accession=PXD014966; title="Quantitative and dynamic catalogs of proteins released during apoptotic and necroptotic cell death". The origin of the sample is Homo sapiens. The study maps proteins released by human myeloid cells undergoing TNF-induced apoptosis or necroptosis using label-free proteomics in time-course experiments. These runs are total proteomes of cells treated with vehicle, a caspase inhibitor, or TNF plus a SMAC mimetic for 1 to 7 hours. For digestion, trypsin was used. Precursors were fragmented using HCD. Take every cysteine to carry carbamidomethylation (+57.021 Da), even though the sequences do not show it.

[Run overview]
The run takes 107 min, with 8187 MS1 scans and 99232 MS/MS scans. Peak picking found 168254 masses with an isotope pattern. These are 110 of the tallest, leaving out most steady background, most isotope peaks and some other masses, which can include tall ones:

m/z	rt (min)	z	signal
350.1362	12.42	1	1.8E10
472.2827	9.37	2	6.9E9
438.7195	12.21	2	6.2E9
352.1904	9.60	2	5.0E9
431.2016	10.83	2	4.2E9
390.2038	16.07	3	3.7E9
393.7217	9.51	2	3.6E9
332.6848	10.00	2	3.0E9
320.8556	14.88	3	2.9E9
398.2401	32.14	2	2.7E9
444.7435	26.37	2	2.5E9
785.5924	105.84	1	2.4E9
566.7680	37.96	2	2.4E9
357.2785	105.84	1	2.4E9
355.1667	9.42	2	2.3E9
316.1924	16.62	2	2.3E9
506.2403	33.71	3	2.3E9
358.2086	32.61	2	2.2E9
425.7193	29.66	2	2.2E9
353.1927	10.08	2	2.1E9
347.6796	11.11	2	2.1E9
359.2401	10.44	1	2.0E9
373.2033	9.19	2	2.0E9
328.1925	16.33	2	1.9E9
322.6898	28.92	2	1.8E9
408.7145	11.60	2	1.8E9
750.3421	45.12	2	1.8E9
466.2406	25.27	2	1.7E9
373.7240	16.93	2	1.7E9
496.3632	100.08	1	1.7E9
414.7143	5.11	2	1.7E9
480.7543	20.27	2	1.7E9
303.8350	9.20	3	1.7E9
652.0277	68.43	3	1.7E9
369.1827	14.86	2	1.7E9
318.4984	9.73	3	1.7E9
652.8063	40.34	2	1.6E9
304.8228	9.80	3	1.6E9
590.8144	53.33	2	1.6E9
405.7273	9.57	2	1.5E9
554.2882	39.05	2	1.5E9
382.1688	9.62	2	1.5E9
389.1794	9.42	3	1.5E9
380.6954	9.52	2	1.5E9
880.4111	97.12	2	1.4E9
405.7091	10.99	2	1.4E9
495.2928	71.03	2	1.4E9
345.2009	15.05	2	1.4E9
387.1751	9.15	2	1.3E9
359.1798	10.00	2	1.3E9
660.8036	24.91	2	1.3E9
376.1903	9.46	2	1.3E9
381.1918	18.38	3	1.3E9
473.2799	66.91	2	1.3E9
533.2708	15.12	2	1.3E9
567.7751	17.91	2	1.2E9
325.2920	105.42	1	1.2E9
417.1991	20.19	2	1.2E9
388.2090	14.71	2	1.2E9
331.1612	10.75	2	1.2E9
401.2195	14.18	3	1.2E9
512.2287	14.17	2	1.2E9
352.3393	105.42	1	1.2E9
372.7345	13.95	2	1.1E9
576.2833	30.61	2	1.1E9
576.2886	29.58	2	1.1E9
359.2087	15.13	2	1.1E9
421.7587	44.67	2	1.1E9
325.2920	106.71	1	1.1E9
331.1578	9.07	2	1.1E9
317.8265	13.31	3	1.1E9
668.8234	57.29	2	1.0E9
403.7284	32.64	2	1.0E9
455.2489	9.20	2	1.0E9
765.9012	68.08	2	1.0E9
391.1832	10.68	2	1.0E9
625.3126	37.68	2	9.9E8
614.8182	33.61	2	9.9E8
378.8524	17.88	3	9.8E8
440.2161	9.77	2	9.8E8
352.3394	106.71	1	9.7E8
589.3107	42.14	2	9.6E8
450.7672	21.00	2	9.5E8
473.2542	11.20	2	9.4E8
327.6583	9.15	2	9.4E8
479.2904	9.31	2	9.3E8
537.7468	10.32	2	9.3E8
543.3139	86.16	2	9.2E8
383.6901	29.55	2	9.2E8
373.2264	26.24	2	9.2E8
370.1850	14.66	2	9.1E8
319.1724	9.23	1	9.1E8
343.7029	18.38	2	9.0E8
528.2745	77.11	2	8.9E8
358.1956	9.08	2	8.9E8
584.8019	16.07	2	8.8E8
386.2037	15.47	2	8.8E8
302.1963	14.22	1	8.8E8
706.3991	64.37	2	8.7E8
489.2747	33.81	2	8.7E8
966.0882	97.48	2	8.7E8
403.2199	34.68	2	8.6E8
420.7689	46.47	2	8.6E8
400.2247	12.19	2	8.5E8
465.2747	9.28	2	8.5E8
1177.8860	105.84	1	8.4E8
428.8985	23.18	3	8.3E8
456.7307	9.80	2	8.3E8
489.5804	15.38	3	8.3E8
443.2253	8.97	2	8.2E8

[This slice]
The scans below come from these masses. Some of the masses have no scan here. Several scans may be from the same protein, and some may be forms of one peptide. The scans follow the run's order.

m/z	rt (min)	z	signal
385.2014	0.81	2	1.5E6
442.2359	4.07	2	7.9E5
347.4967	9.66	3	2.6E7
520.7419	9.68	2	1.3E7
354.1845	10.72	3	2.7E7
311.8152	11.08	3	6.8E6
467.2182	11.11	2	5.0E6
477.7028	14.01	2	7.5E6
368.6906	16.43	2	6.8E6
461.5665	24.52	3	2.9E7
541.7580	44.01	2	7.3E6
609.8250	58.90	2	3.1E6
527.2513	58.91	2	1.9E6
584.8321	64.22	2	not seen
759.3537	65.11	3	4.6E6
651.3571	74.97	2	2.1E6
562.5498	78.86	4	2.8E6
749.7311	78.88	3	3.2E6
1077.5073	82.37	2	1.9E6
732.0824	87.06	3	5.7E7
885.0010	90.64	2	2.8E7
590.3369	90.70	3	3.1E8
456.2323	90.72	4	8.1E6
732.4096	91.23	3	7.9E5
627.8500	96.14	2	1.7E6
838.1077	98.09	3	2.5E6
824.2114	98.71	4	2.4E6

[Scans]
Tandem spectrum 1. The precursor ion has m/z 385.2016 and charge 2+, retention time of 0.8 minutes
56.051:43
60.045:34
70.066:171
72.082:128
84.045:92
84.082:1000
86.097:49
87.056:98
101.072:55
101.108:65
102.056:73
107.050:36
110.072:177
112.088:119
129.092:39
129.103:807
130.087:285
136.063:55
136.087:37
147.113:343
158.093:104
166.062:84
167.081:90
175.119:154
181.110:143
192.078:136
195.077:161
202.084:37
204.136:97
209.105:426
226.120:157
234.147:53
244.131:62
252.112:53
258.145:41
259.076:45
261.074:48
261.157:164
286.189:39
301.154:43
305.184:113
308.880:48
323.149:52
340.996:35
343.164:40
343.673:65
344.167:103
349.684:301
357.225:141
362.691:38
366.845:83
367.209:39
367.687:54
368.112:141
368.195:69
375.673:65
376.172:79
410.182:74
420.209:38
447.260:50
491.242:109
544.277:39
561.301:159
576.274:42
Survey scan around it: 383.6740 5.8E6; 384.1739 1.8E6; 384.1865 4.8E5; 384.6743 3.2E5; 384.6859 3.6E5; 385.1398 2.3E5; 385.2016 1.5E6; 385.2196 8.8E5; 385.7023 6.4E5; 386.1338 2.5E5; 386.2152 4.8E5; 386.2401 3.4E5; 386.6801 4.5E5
Explained peaks:
y1	147.113
y2	261.157
y4	447.260
y5	561.301
y6 2+	349.684
b2	209.105
b3	323.149
b4	410.182
y1-H2O	129.103
y1-NH3	130.087
y2-NH3	244.131
y5-NH3	544.277
b5-H2O	491.242
a2	181.110
internal NSV	301.154
immonium S	60.045
immonium V	72.082
immonium K-NH3	84.082
immonium N	87.056
immonium K	101.108
immonium H	110.072
Peptide: AHNSVNK [99%]
Source protein: Msx2-interacting protein (SPEN, Q96T58)

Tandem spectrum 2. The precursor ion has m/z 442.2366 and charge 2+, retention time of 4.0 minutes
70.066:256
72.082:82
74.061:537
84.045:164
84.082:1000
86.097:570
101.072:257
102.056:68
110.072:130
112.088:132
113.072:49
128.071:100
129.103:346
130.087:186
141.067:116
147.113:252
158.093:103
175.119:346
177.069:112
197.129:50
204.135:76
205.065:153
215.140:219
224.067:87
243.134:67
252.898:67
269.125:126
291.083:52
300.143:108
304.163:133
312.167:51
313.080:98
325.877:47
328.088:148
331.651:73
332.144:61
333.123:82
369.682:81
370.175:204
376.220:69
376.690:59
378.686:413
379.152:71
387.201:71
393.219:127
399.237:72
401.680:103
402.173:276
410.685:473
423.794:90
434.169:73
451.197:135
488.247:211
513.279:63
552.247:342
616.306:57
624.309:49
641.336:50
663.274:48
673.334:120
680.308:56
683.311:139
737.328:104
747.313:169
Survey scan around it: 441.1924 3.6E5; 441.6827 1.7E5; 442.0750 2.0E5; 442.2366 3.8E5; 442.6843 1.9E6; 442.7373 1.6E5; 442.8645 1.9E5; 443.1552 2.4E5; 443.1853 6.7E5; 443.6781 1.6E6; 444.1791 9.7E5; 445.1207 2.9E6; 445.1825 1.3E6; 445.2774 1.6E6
Explained peaks:
y1	147.113
y3	376.220
y4	513.279
y5	641.336
b2	243.134
y1-H2O	129.103
y1-NH3	130.087
y5-NH3	624.309
y5-H2O 2+	312.167
y6-H2O 2+	376.690
a2	215.140
immonium T	74.061
immonium E-H2O	84.045
immonium K-NH3	84.082
immonium L/I	86.097
immonium Q	101.072
immonium E	102.056
immonium H	110.072
Peptide: LEQHTQK [98%]
Source protein: Vesicle transport protein USE1 (USE1, Q9NZ43)
Likely also present: M[Oxidation]GQTM[Oxidation]ER (2+), giving y1 175.119, b2 205.065, y2 304.163, b3 333.123, b4 434.169, y3 451.197, y4 552.247, y5 680.308, y6 737.328

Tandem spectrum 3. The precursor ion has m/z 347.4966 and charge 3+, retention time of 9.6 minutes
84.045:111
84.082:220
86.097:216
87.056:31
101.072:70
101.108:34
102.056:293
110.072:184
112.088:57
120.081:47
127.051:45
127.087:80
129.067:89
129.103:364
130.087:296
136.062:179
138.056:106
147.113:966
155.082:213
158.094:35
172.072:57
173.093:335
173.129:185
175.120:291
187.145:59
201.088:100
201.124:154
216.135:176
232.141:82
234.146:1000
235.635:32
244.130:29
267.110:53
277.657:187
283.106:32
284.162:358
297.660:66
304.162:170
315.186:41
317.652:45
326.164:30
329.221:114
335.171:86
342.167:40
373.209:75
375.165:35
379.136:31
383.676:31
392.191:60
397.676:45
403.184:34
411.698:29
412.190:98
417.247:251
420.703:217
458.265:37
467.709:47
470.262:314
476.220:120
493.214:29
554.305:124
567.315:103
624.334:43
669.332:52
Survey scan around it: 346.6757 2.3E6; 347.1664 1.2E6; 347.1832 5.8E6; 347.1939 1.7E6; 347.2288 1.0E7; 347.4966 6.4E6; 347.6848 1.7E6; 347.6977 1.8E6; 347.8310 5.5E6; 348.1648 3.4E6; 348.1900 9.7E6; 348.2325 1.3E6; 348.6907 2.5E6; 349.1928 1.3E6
Explained peaks:
y1	175.120
y2	304.162
y3	417.247
y4	554.305
y4 2+	277.657
y5	669.332
y5 2+	335.171
y6 2+	392.191
y7 2+	420.703
b2	201.088
y1-NH3	158.094
y5-H2O 2+	326.164
y6-NH3 2+	383.676
y7-H2O 2+	411.698
y7-NH3 2+	412.190
y8-H2O 2+	476.220
a2	173.093
immonium E-H2O	84.045
immonium L/I	86.097
immonium N	87.056
immonium E	102.056
immonium H	110.072
immonium R-NH3	112.088
Peptide: AEGNDHIER [99%]
Source protein: BOS complex subunit NOMO1 (NOMO1, Q15155) (or a close relative)
Likely also present: AGPPPEK (2+), giving b2 129.067, y1 147.113, y3 373.209, y4 470.262, y5 567.315, y6 624.334

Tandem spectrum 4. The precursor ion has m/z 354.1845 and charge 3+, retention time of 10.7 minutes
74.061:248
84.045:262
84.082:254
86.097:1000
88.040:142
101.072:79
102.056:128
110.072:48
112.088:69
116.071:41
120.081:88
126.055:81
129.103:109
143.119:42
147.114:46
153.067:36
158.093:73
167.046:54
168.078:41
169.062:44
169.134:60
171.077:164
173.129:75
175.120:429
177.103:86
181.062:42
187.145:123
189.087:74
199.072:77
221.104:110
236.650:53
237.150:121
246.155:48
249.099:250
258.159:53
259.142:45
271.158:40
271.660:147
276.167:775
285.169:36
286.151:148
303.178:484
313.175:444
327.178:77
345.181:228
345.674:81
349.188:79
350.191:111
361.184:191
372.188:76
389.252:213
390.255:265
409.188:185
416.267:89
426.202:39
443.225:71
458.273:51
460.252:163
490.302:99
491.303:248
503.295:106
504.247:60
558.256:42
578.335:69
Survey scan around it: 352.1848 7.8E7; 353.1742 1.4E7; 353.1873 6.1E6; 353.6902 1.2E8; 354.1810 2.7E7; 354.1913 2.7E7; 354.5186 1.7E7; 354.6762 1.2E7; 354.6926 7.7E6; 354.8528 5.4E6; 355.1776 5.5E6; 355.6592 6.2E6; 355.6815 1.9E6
Explained peaks:
y1	175.120
y2	303.178
y3	416.267
y4	503.295
y6 2+	345.181
b3	372.188
b4	443.225
b5	558.256
y1-NH3	158.093
y2-H2O	285.169
y2-NH3	286.151
b4-NH3	426.202
immonium Q-NH3	84.045
immonium K-NH3	84.082
immonium L/I	86.097
immonium D	88.040
immonium Q	101.072
immonium R-NH3	112.088
Peptide: KQDADSLQR [99%]
Source protein: Farnesyl pyrophosphate synthase (FDPS, P14324)

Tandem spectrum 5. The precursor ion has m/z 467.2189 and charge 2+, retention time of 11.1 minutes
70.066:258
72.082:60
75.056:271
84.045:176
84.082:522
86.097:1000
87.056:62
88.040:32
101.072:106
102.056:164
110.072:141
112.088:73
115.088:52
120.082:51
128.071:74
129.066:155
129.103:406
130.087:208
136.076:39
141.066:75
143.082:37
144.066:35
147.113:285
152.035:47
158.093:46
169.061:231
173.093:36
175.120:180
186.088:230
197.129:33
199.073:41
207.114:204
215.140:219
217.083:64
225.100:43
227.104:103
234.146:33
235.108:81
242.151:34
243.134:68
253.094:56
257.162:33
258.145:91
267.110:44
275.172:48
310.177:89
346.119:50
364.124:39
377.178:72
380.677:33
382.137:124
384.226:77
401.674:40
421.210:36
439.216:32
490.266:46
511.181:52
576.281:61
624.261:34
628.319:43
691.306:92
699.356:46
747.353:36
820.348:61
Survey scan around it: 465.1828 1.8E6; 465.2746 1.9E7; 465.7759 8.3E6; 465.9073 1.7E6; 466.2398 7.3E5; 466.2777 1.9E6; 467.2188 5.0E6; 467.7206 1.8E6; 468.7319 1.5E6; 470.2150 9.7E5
Explained peaks:
y1	147.113
y2	310.177
y3	439.216
y4	576.281
y5	691.306
y6	820.348
b2	243.134
b5	624.261
y1-H2O	129.103
y1-NH3	130.087
y3-H2O	421.210
y6-H2O 2+	401.674
a2	215.140
internal EDH-H2O	364.124
internal EDH	382.137
internal EDHE	511.181
immonium E-H2O	84.045
immonium K-NH3	84.082
immonium L/I	86.097
immonium D	88.040
immonium E	102.056
immonium H	110.072
immonium Y	136.076
Peptide: LEDHEYK [99%]
Source protein: Calcium homeostasis endoplasmic reticulum protein (CHERP, Q8IWX8)

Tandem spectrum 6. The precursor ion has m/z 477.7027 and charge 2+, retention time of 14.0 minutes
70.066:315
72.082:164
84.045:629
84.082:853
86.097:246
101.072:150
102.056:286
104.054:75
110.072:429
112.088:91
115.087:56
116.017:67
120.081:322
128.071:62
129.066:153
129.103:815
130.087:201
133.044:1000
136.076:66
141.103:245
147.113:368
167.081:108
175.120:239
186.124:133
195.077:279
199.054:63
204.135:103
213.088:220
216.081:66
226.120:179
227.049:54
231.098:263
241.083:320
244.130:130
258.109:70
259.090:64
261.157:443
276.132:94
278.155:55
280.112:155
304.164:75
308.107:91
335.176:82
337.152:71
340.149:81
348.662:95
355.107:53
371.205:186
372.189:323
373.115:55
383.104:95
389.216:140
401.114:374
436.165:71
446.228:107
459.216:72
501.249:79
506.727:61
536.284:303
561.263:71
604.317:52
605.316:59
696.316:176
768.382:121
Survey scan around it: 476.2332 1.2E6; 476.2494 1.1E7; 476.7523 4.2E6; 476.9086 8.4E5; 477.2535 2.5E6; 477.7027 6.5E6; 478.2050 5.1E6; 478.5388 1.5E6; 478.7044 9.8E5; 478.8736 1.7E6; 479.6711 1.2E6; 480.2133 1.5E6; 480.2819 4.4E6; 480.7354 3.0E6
Explained peaks:
y1	147.113
y2	261.157
y3	389.216
y4	536.284
y5	696.316
y5 2+	348.662
b2	259.090
y1-H2O	129.103
y1-NH3	130.087
y2-NH3	244.130
y3-H2O	371.205
y3-NH3	372.189
y5-NH3 2+	340.149
b2-H2O	241.083
b3-H2O	401.114
a1	102.056
a2	231.098
internal CFQ	436.165
immonium E-H2O	84.045
immonium K-NH3	84.082
immonium Q	101.072
immonium F	120.081
immonium C(cam)	133.044
Peptide: EECFQNK [99%]
Source protein: U3 small nucleolar RNA-associated protein 14 homolog A (UTP14A, Q9BVJ6)

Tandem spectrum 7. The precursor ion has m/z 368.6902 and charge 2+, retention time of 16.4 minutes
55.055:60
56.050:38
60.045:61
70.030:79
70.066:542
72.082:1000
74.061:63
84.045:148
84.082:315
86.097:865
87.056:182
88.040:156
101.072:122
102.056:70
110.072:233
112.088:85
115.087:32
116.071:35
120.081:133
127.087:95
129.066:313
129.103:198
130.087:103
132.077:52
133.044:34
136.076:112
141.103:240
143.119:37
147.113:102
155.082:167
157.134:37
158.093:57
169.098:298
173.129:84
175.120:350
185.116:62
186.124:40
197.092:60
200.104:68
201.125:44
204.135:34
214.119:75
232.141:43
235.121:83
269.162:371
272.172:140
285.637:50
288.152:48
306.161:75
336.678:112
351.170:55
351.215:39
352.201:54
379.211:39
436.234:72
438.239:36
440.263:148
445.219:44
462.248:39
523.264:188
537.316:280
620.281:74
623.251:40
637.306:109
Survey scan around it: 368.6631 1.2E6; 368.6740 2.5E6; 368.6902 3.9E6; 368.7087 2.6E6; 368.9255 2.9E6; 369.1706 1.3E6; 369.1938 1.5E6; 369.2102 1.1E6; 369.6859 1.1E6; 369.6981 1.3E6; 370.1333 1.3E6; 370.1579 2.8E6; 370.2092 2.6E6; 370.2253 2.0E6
Explained peaks:
y1	175.120
y2	232.141
y3	379.211
y4	436.234
y5	523.264
y6	637.306
b2	214.119
y1-NH3	158.093
y6-NH3	620.281
b2-NH3	197.092
a2	186.124
immonium S	60.045
immonium V	72.082
immonium N	87.056
immonium R-NH3	112.088
immonium F	120.081
Peptide: VNSGFGR [99%]
Source protein: Heat shock 70 kDa protein 13 (HSPA13, P48723)

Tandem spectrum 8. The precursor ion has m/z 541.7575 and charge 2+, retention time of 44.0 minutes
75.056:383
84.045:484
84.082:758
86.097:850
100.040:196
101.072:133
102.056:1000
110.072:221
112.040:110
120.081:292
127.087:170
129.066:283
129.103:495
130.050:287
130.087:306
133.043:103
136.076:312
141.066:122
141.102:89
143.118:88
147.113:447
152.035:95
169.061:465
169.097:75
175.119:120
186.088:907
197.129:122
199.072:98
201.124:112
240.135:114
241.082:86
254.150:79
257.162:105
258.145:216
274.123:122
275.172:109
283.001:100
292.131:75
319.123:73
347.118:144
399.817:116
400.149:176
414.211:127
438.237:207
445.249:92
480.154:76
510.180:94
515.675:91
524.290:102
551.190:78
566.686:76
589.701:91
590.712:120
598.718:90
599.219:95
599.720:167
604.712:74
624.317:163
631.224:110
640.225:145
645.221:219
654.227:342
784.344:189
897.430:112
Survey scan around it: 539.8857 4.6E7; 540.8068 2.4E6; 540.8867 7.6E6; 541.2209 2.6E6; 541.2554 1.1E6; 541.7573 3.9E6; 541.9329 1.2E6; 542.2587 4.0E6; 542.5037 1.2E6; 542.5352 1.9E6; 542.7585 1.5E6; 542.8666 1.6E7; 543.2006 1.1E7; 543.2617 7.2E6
Explained peaks:
y1	147.113
y2	275.172
y3	438.237
y4	624.317
y5	784.344
y6	897.430
b2	186.088
y1-H2O	129.103
y1-NH3	130.087
y2-H2O	257.162
y2-NH3	258.145
b2-NH3	169.061
internal CWY	510.180
immonium Q-NH3	84.045
immonium K-NH3	84.082
immonium L/I	86.097
immonium Q	101.072
immonium C(cam)	133.043
immonium Y	136.076
Peptide: GQICWYQK [99%]
Source protein: Farnesyl pyrophosphate synthase (FDPS, P14324)

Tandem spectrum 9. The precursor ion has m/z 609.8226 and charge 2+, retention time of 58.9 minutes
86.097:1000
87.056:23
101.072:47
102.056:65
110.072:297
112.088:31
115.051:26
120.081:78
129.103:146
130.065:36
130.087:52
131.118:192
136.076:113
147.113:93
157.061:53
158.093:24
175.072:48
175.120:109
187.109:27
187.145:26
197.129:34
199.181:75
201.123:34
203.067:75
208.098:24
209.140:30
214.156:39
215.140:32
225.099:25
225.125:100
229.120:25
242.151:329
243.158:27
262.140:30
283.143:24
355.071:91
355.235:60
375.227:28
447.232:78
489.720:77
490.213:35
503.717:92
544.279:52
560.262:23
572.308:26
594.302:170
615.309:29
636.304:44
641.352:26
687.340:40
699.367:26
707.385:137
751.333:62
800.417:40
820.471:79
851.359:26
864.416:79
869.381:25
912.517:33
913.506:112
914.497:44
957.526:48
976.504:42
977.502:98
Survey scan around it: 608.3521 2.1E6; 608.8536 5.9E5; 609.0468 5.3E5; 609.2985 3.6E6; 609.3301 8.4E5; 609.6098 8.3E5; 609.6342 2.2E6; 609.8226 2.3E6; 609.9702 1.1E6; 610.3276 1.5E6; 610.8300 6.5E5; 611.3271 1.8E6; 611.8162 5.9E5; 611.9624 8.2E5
Explained peaks:
y1	147.113
y2	262.140
y3	375.227
y5	636.304
y6	751.333
y7	864.416
y8	977.502
b2	242.151
b3	355.235
y1-H2O	129.103
y1-NH3	130.087
y5-CH4SO	572.308
y7-CH4SO	800.417
y8-CH4SO	913.506
y9-H2O 2+	544.279
b2-NH3	225.125
a2	214.156
internal IN[Deamidated]-CO	201.123
internal IN[Deamidated]	229.120
immonium L/I	86.097
immonium N	87.056
immonium Q	101.072
Peptide: IQLIN[Deamidated]NM[Oxidation]LDK [95%]
Source protein: Phosphoglycerate kinase 1 (PGK1, P00558)

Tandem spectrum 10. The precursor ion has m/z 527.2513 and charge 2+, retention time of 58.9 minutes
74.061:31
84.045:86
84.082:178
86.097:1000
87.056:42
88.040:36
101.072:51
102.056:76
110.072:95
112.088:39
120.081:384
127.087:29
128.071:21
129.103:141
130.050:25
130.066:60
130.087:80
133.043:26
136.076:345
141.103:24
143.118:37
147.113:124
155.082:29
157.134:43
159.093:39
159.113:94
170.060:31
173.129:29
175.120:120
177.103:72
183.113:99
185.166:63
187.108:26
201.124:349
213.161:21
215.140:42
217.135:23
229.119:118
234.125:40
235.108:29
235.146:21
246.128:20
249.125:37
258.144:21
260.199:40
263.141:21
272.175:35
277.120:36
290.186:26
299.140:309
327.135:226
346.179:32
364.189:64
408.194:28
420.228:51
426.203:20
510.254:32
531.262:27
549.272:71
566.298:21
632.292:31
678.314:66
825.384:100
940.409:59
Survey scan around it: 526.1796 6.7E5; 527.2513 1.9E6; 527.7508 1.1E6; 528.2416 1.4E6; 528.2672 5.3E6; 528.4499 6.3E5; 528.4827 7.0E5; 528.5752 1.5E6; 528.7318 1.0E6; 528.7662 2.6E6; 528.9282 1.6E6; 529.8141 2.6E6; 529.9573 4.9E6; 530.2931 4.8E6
Explained peaks:
y1	147.113
y2	260.199
y3	420.228
y4	549.272
y5	678.314
y6	825.384
y7	940.409
b2	229.119
y1-H2O	129.103
y1-NH3	130.087
y4-H2O	531.262
a2	201.124
internal FE-CO	249.125
internal FE	277.120
immonium E-H2O	84.045
immonium K-NH3	84.082
immonium L/I	86.097
immonium D	88.040
immonium E	102.056
immonium F	120.081
immonium C(cam)	133.043
Peptide: LDFEECLK [99%]
Source protein: Arf-GAP with coiled-coil, ANK repeat and PH domain-containing protein 1 (ACAP1, Q15027)

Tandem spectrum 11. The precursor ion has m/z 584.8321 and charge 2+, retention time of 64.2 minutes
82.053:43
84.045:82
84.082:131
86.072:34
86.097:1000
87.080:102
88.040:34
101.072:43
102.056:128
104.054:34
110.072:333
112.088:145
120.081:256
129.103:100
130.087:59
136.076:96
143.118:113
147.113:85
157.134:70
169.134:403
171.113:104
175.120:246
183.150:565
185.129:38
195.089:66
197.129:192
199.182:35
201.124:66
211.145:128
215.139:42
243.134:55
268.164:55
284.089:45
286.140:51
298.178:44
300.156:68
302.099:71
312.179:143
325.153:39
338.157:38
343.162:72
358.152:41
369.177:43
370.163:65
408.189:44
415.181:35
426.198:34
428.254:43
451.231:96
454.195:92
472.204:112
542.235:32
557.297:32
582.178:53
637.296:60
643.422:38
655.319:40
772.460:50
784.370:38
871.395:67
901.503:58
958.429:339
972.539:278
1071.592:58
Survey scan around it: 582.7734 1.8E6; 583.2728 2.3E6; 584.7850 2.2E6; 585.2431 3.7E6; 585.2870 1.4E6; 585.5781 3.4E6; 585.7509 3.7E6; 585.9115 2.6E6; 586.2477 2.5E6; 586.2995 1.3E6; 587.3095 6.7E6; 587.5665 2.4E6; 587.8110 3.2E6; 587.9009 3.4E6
Explained peaks:
y1	175.120
y5	643.422
y6	772.460
y7	901.503
y8	972.539
b2	197.129
b3	268.164
a2	169.134
internal VAE	300.156
immonium E-H2O	84.045
immonium L/I	86.097
immonium E	102.056
immonium R-NH3	112.088
Peptide: PVAEEEILLR [99%]
Source protein: U3 small nucleolar RNA-associated protein 14 homolog A (UTP14A, Q9BVJ6) (or a close relative)

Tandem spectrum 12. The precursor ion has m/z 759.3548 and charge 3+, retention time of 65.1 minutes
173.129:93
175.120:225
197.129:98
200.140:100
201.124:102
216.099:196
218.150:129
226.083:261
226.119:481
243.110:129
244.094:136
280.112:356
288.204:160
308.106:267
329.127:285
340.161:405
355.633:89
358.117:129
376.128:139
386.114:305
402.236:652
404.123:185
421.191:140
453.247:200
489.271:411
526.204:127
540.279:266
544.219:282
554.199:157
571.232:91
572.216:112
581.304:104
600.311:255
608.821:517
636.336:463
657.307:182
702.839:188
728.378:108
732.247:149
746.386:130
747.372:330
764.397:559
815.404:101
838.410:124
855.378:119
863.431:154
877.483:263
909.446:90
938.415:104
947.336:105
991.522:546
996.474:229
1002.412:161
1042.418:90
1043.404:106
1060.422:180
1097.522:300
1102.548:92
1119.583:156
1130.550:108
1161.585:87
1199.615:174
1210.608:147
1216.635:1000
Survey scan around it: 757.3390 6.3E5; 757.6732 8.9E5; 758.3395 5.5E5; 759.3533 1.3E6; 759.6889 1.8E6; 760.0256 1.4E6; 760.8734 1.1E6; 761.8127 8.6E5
Explained peaks:
y2	218.150
y4	402.236
y5	489.271
y6	636.336
y7	764.397
y8	877.483
y9	991.522
y10	1119.583
y11	1216.635
y11 2+	608.821
b2	244.094
b3	404.123
b5	572.216
b6	732.247
b8	947.336
b9	1060.422
y2-H2O	200.140
y2-NH3	201.124
y7-H2O	746.386
y7-NH3	747.372
y10-NH3	1102.548
y11-NH3	1199.615
y11-NH3 2+	600.311
b2-H2O	226.083
b3-H2O	386.114
b5-H2O	554.199
b9-H2O	1042.418
b9-NH3	1043.404
a2	216.099
a3	376.128
a5	544.219
internal PQ	226.119
internal QN	243.110
internal CPA	329.127
internal PQN	340.161
internal LPQN	453.247
internal PQNIQ	581.304
internal PACSQL	657.307
internal PQNIQF	728.378
Peptide: ENCPACSQLPQNIQFSPSAK [99%]
Source protein: NEDD8-activating enzyme E1 catalytic subunit (UBA3, Q8TBC4)

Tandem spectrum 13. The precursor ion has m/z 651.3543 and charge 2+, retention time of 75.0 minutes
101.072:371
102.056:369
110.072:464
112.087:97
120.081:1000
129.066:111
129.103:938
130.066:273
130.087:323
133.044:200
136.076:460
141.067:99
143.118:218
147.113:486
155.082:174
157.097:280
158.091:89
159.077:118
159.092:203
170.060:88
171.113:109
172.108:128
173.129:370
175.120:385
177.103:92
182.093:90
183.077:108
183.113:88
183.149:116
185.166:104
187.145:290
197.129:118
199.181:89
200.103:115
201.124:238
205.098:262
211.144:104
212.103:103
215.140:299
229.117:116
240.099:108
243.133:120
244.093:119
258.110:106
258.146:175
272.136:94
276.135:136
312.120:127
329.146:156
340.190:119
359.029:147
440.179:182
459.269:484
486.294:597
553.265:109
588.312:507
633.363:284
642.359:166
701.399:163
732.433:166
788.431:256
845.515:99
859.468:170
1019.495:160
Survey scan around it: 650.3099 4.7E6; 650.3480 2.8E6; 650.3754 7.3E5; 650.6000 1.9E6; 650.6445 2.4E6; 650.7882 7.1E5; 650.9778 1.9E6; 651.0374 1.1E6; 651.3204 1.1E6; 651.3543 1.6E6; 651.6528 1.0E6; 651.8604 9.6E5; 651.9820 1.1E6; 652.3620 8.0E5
Explained peaks:
y1	147.113
y4	486.294
y5	633.363
y6	732.433
y7	845.515
b2	200.103
b3	329.146
y1-H2O	129.103
y1-NH3	130.087
y2-H2O	258.146
b2-H2O	182.093
b2-NH3	183.077
b3-NH3	312.120
b4-NH3	440.179
b5-NH3	553.265
a1	101.072
a2	172.108
precursor-H2O 2+	642.359
internal PLE	340.190
immonium E	102.056
immonium F	120.081
Peptide: QAEQLVFPLEK [90%]
Source protein: U3 small nucleolar RNA-associated protein 14 homolog A (UTP14A, Q9BVJ6)
Likely also present: GVESQGM[Oxidation]LLCASIEGINR (3+), giving b2 157.097, y1 175.120, y4 459.269, y5 588.312, y6 701.399, y7 788.431, y8 859.468, y9 1019.495

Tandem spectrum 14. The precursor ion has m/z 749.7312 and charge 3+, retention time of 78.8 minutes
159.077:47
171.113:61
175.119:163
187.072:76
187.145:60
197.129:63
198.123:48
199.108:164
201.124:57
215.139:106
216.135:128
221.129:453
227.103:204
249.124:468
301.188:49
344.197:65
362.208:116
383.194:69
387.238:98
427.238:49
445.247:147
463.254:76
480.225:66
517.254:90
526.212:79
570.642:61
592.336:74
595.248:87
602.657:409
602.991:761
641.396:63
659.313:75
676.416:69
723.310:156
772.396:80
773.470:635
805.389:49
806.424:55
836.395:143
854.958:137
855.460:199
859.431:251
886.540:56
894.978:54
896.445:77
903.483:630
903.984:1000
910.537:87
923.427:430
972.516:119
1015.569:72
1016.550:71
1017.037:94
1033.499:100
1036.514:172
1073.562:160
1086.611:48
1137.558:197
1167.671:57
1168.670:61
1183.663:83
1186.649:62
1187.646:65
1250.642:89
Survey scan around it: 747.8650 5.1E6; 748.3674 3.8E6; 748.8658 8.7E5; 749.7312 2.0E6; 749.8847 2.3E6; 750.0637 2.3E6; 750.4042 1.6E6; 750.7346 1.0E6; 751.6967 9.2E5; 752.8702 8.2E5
Explained peaks:
y1	175.119
y6	676.416
y7	773.470
y7 2+	387.238
y8	910.537
y11	1167.671
y15 2+	806.424
y16 2+	854.958
y17 2+	903.483
b2	216.135
y17-NH3 2+	894.978
b2-H2O	198.123
b2-NH3	199.108
internal PPSED	526.212
y16 2+ iso1	855.460
y17 2+ iso1	903.984
y11 iso1	1168.670
Peptide: SKPEPPSEDLGSLHPGALLFR [99%]
Source protein: Arf-GAP with coiled-coil, ANK repeat and PH domain-containing protein 1 (ACAP1, Q15027)

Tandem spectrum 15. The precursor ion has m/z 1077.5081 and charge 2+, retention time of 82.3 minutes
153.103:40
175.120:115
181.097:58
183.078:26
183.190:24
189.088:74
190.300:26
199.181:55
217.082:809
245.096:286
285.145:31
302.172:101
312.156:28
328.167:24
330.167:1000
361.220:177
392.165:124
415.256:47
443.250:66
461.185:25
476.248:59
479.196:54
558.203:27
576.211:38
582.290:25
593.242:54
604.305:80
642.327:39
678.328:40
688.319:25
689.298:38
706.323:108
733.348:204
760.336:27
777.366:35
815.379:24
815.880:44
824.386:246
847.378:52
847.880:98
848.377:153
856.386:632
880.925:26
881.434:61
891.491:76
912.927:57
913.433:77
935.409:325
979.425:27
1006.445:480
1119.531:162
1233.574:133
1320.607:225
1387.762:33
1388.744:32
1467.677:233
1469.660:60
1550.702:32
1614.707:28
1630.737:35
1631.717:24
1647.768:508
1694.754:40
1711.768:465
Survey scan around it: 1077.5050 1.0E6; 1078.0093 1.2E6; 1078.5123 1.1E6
Explained peaks:
y1	175.120
y3	361.220
y4	476.248
y5	604.305
y6	733.348
y7	848.377
y8	935.409
y9	1006.445
y10	1119.531
y11	1233.574
y12	1320.607
y13	1467.677
y14	1614.707
y15	1711.768
y15 2+	856.386
y16 2+	912.927
b2	217.082
b3	330.167
b4	443.250
b14	1550.702
y15-CH4SO	1647.768
y15-CH4SO 2+	824.386
y15-H2O 2+	847.378
y15-NH3 2+	847.880
y16-CH4SO 2+	880.925
b3-H2O	312.156
a2	189.088
a3	302.172
a4	415.256
internal PM[Oxidation]	245.096
internal PM[Oxidation]F	392.165
internal PM[Oxidation]FS	479.196
internal PM[Oxidation]FSN	593.242
internal PM[Oxidation]FSNL	706.323
y16 2+ iso1	913.433
Peptide: SEIIPM[Oxidation]FSNLASDEQDSVR [99%]
Source protein: Serine/threonine-protein phosphatase 2A 65 kDa regulatory subunit A alpha isoform (PPP2R1A, P30153)

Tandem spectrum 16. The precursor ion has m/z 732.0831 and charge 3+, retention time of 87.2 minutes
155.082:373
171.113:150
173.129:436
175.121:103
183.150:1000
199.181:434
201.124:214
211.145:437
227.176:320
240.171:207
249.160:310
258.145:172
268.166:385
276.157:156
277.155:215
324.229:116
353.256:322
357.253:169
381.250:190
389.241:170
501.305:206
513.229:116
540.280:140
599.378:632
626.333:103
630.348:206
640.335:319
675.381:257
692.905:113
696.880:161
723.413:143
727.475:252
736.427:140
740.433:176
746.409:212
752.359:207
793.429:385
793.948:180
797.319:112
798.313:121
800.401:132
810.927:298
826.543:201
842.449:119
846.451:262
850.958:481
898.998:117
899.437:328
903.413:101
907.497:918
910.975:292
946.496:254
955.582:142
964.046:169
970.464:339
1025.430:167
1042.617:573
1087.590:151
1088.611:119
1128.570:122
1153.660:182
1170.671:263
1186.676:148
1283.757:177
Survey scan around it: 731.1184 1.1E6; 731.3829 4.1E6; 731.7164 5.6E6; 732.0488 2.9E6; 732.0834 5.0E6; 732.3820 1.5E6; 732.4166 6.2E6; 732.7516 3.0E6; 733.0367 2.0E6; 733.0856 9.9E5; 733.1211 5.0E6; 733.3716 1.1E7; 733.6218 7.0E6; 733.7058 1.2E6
Explained peaks:
y2	276.157
y3	389.241
y5	599.378
y6	727.475
y7	826.543
y8	955.582
y9	1042.617
y10	1170.671
y11	1283.757
y12 2+	692.905
y13 2+	736.427
y15 2+	850.958
y16 2+	907.497
y17 2+	964.046
y18 3+	675.381
b2	171.113
b3	268.166
b4	381.250
b7	723.413
y2-H2O	258.145
y10-NH3	1153.660
y15-NH3 2+	842.449
y16-NH3 2+	898.998
a3	240.171
a4	353.256
internal PIL	324.229
internal PILDNS	640.335
Peptide: IGPILDNSTLQSEVKPILEK [99%]
Source protein: Serine/threonine-protein phosphatase 2A 65 kDa regulatory subunit A alpha isoform (PPP2R1A, P30153)

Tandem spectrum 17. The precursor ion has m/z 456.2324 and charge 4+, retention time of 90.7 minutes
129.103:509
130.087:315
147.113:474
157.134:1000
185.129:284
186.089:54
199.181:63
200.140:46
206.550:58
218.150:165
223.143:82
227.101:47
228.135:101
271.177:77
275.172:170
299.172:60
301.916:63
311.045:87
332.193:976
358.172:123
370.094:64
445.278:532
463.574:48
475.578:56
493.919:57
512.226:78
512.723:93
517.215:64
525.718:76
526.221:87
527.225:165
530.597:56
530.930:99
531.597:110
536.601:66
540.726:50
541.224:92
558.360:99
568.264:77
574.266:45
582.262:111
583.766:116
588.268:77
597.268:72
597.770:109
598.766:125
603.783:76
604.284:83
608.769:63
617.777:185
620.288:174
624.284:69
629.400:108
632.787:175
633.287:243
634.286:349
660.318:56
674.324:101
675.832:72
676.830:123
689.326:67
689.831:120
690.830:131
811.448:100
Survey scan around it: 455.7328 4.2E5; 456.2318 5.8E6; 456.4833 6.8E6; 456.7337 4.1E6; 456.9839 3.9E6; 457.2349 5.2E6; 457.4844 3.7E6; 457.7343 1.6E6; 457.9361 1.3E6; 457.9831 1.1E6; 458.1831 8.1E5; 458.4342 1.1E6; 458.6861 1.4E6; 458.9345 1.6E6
Explained peaks:
y1	147.113
y2	218.150
y3	275.172
y4	332.193
y5	445.278
y5 2+	223.143
y6	558.360
y7	629.400
b2	185.129
b9 2+	540.726
b10 2+	597.268
b11 2+	632.787
b12 2+	689.326
y1-H2O	129.103
y1-NH3	130.087
y2-H2O	200.140
a2	157.134
internal GGA	186.089
internal PE	227.101
internal LGG	228.135
internal LGGA	299.172
b11 2+ iso1	633.287
Peptide: ALESPERPFLAILGGAK with an iron(III) ion in place of three protons (+52.911 Da) (unlocalised) [90%]
Source protein: Phosphoglycerate kinase 1 (PGK1, P00558)

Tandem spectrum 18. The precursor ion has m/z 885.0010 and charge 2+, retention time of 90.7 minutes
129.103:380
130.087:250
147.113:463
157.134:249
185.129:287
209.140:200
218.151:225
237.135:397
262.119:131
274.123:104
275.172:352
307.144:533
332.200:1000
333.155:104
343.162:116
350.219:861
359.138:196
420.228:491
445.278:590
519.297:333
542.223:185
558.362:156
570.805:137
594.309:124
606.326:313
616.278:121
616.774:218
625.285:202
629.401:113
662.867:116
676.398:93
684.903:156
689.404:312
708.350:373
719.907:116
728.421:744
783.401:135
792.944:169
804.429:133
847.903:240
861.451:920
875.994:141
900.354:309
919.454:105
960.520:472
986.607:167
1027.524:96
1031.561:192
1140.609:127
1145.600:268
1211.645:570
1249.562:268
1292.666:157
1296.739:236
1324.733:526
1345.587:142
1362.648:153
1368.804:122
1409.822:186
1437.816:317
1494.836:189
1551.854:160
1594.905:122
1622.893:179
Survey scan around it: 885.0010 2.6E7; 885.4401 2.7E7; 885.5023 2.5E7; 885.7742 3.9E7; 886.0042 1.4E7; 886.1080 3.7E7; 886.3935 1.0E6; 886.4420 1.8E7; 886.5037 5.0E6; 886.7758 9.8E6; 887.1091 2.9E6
Relative to scan 17, this peptide measures about 52.91 Da lighter. The peaks in common include scan 17's b2, y1, y2, y3, y5, y6 and y7. Shifted by that mass, divided by the ion's charge: that scan's b10 2+ to 570.805, b11 2+ to 606.326, b12 2+ to 662.867.
Explained peaks:
y1	147.113
y2	218.151
y3	275.172
y5	445.278
y6	558.362
y7	629.401
y10	986.607
y13	1368.804
y13 2+	684.903
y14 2+	728.421
y15 2+	792.944
b2	185.129
b7	783.401
b9	1027.524
b10	1140.609
b10 2+	570.805
b11	1211.645
b11 2+	606.326
b12	1324.733
b12 2+	662.867
b13	1437.816
b14	1494.836
b15	1551.854
b16	1622.893
y1-H2O	129.103
y1-NH3	130.087
y13-NH3 2+	676.398
y14-NH3 2+	719.907
a2	157.134
a12	1296.739
a13	1409.822
a16	1594.905
precursor-H2O 2+	875.994
internal FLA	332.200
Peptide: ALESPERPFLAILGGAK [99%]
Source protein: Phosphoglycerate kinase 1 (PGK1, P00558)

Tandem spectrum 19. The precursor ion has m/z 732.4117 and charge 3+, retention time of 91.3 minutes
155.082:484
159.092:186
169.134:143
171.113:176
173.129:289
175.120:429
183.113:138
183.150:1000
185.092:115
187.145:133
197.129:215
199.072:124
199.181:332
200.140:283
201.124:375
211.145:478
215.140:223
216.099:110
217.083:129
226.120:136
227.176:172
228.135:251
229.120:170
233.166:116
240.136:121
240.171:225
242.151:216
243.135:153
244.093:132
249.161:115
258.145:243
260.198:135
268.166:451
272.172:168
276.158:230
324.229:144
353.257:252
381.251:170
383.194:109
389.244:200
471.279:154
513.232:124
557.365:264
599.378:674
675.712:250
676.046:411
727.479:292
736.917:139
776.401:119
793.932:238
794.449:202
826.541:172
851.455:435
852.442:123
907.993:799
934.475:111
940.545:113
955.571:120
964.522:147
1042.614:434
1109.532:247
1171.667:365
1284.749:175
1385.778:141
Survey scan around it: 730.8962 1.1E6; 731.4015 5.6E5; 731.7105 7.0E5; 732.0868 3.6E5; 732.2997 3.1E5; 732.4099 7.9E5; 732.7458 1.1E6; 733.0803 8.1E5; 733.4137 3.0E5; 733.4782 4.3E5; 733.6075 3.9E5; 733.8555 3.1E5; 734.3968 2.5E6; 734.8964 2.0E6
Relative to scan 16, the neutral mass is about 0.99 Da heavier. The peaks in common include scan 16's b4, y2, y3, y5, y6, y7, y8 and y9. Moved by the same mass, divided by the ion's charge: scan 16's y10 to 1171.667, y11 to 1284.749, y13 2+ to 736.917, y15 2+ to 851.455, y16 2+ to 907.993.
Explained peaks:
y2	276.158
y3	389.244
y5	599.378
y6	727.479
y7	826.541
y8	955.571
y9	1042.614
y10	1171.667
y11	1284.749
y12	1385.778
y13 2+	736.917
y14 2+	793.932
y15 2+	851.455
y16 2+	907.993
y17 2+	964.522
y18 3+	675.712
b2	171.113
b3	268.166
b4	381.251
y2-H2O	258.145
a3	240.171
a4	353.257
internal PIL	324.229
y18 3+ iso1	676.046
Peptide: IGPILDNSTLQ[Deamidated]SEVKPILEK [99%]
Source protein: Serine/threonine-protein phosphatase 2A 65 kDa regulatory subunit A alpha isoform (PPP2R1A, P30153)

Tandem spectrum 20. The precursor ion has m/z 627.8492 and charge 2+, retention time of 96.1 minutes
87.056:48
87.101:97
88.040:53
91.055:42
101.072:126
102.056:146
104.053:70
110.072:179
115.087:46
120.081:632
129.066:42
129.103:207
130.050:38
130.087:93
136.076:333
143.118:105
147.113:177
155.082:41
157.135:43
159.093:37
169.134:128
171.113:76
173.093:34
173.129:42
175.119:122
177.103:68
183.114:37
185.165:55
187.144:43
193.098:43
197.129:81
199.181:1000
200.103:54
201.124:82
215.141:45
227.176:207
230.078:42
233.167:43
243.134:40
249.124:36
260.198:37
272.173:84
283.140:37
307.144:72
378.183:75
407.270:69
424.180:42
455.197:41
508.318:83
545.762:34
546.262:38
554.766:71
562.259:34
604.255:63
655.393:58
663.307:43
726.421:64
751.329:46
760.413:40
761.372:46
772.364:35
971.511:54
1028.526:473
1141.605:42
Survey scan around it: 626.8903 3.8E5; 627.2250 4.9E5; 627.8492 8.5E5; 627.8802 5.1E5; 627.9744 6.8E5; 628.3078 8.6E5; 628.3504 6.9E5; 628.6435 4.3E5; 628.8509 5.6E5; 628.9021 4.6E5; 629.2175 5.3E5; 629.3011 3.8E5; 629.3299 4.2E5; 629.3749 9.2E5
Explained peaks:
y1	147.113
y2	260.198
y3	407.270
y4	508.318
y5	655.393
y6	726.421
y9	971.511
y10	1028.526
y11	1141.605
b2	227.176
y1-H2O	129.103
y1-NH3	130.087
a2	199.181
internal IG-CO	143.118
internal IG	171.113
internal FT	249.124
immonium M	104.053
immonium F	120.081
Peptide: IIGGGMAFTFLK [99%]
Source protein: Phosphoglycerate kinase 1 (PGK1, P00558)

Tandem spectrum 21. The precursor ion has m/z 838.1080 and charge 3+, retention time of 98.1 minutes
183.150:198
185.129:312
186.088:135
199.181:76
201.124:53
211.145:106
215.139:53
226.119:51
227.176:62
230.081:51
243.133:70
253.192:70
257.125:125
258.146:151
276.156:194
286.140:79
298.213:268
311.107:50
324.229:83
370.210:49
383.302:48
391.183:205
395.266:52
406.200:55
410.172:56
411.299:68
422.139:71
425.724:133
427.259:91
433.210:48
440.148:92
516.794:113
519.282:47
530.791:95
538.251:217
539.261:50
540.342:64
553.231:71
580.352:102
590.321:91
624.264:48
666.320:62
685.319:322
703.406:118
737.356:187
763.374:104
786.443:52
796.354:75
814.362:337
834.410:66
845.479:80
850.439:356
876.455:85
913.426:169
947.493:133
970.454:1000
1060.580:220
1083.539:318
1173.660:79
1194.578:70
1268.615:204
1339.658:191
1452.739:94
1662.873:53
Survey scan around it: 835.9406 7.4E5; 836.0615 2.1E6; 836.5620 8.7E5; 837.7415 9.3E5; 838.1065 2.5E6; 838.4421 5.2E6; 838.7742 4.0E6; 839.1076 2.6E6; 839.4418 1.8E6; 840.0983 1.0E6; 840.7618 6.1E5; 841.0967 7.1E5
Explained peaks:
y2	276.156
y3	391.183
y4	538.251
y5	685.319
y6	814.362
y7	913.426
y8	970.454
y9	1083.539
y11	1268.615
y12	1339.658
y13	1452.739
y15	1662.873
b2	185.129
b3	298.213
b4	411.299
b5	540.342
b6	703.406
b7	850.439
b8	947.493
b9	1060.580
b10	1173.660
y2-H2O	258.146
y6-H2O	796.354
y10-NH3	1194.578
b7-CH4SO	786.443
a4	383.302
internal PL-CO	183.150
internal GQ	186.088
internal II-CO	199.181
internal PL	211.145
internal IE-CO	215.139
internal II	227.176
internal IE	243.133
internal AGQ	257.125
internal GVE	286.140
internal YM[Oxidation]	311.107
internal PLL	324.229
internal LAGQ	370.210
internal PLLA	395.266
internal IEY	406.200
internal FFD	410.172
internal EYM[Oxidation]-H2O	422.139
internal AIIE	427.259
internal GVEF	433.210
internal EYM[Oxidation]	440.148
internal IIEY	519.282
internal IEYM[Oxidation]	553.231
Peptide: LAIIEYM[Oxidation]PLLAGQLGVEFFDEK [99%]
Source protein: Serine/threonine-protein phosphatase 2A 65 kDa regulatory subunit A alpha isoform (PPP2R1A, P30153) (or a close relative)

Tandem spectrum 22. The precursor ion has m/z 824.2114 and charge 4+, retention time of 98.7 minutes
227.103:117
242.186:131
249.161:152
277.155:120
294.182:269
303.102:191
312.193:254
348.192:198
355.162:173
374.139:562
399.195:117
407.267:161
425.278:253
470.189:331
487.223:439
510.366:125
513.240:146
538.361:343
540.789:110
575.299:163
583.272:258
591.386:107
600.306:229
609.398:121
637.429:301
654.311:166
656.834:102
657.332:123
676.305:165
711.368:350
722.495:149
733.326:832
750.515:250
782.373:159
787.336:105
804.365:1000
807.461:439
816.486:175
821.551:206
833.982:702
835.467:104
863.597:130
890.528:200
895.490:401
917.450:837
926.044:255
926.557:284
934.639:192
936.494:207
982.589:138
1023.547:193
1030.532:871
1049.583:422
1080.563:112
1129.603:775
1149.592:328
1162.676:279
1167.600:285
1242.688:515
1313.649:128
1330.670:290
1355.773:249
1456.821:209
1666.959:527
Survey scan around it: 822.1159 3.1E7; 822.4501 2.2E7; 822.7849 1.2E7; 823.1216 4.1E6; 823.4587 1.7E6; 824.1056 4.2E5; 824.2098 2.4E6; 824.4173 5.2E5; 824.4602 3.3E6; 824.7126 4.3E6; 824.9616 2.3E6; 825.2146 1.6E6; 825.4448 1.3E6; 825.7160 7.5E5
Explained peaks:
y3	399.195
y4	513.240
y5	676.305
y6	733.326
y7	804.365
y8	917.450
y9	1030.532
y10	1129.603
y11	1242.688
y12	1355.773
y13	1456.821
y15	1666.959
y15 2+	833.982
y16 2+	890.528
y17 2+	926.044
y18 2+	982.589
b2	242.186
b6	711.368
b8	895.490
b9	1023.547
b10	1080.563
b10 2+	540.789
b11	1167.600
b12	1330.670
y7-NH3	787.336
b11-H2O	1149.592
b11-H2O 2+	575.299
b12-NH3	1313.649
b12-H2O 2+	656.834
internal PE	227.103
internal YI-CO	249.161
internal YI	277.155
internal PLT-H2O	294.182
internal PLT	312.193
internal YIA	348.192
internal PEQ	355.162
internal LPLT	425.278
internal PEQD	470.189
internal PLTLL	538.361
internal PEQDI	583.272
internal PLTLLV	637.429
internal PEQDIA	654.311
b12-H2O 2+ iso1	657.332
Peptide: KLPEQDIAQGSYIALPLTLLVLLAGYNHDK [99%]
Source protein: BOS complex subunit NOMO1 (NOMO1, Q15155) (or a close relative)

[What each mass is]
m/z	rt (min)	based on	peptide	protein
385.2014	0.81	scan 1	AHNSVNK	SPEN
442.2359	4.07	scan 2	LEQHTQK	USE1
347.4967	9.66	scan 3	AEGNDHIER	NOMO1 (or a close relative)
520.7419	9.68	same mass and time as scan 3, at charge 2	AEGNDHIER	NOMO1 (or a close relative)
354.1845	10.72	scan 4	KQDADSLQR	FDPS
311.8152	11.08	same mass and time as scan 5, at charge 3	LEDHEYK	CHERP
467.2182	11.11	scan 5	LEDHEYK	CHERP
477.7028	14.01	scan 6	EECFQNK	UTP14A
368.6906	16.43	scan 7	VNSGFGR	HSPA13
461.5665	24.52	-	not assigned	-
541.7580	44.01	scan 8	GQICWYQK	FDPS
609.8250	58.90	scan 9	IQLIN[Deamidated]NM[Oxidation]LDK	PGK1
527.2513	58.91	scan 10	LDFEECLK	ACAP1
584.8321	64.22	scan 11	PVAEEEILLR	UTP14A (or a close relative)
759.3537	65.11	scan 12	ENCPACSQLPQNIQFSPSAK	UBA3
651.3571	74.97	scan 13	QAEQLVFPLEK	UTP14A
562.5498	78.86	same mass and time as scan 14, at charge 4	SKPEPPSEDLGSLHPGALLFR	ACAP1
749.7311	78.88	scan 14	SKPEPPSEDLGSLHPGALLFR	ACAP1
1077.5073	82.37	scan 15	SEIIPM[Oxidation]FSNLASDEQDSVR	PPP2R1A
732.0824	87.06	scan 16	IGPILDNSTLQSEVKPILEK	PPP2R1A
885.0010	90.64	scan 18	ALESPERPFLAILGGAK	PGK1
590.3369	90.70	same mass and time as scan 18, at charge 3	ALESPERPFLAILGGAK	PGK1
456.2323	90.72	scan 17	ALESPERPFLAILGGAK + an iron(III) ion in place of three protons (+52.911 Da) (site open)	PGK1
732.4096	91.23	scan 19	IGPILDNSTLQ[Deamidated]SEVKPILEK	PPP2R1A
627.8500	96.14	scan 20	IIGGGMAFTFLK	PGK1
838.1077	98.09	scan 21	LAIIEYM[Oxidation]PLLAGQLGVEFFDEK	PPP2R1A (or a close relative)
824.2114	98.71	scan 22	KLPEQDIAQGSYIALPLTLLVLLAGYNHDK	NOMO1 (or a close relative)

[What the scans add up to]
- Scans 3 and 22: 2 peptides of BOS complex subunit NOMO1 (NOMO1, Q15155). These scans cover residues 1020-1028 and 1150-1179 of its 1222 residues. Each could also come from a close relative.
- Scans 4 and 8: 2 peptides of Farnesyl pyrophosphate synthase (FDPS, P14324). These scans cover residues 142-150 and 180-187 of its 419 residues.
- Scans 6, 11 and 13: 3 peptides of U3 small nucleolar RNA-associated protein 14 homolog A (UTP14A, Q9BVJ6). These scans cover residues 153-163, 413-422 and 520-526 of its 771 residues. 1 of the peptides could also come from a close relative.
- Scans 9, 17, 18 and 20: 3 peptides of Phosphoglycerate kinase 1 (PGK1, P00558). These scans cover residues 200-216, 221-230 and 235-246 of its 417 residues.
- Scans 10 and 14: 2 peptides of Arf-GAP with coiled-coil, ANK repeat and PH domain-containing protein 1 (ACAP1, Q15027). These scans cover residues 5-12 and 557-577 of its 740 residues.
- Scans 15, 16, 19 and 21: 3 peptides of Serine/threonine-protein phosphatase 2A 65 kDa regulatory subunit A alpha isoform (PPP2R1A, P30153). These scans cover residues 203-221, 421-442 and 547-566 of its 589 residues. 1 of the peptides could also come from a close relative.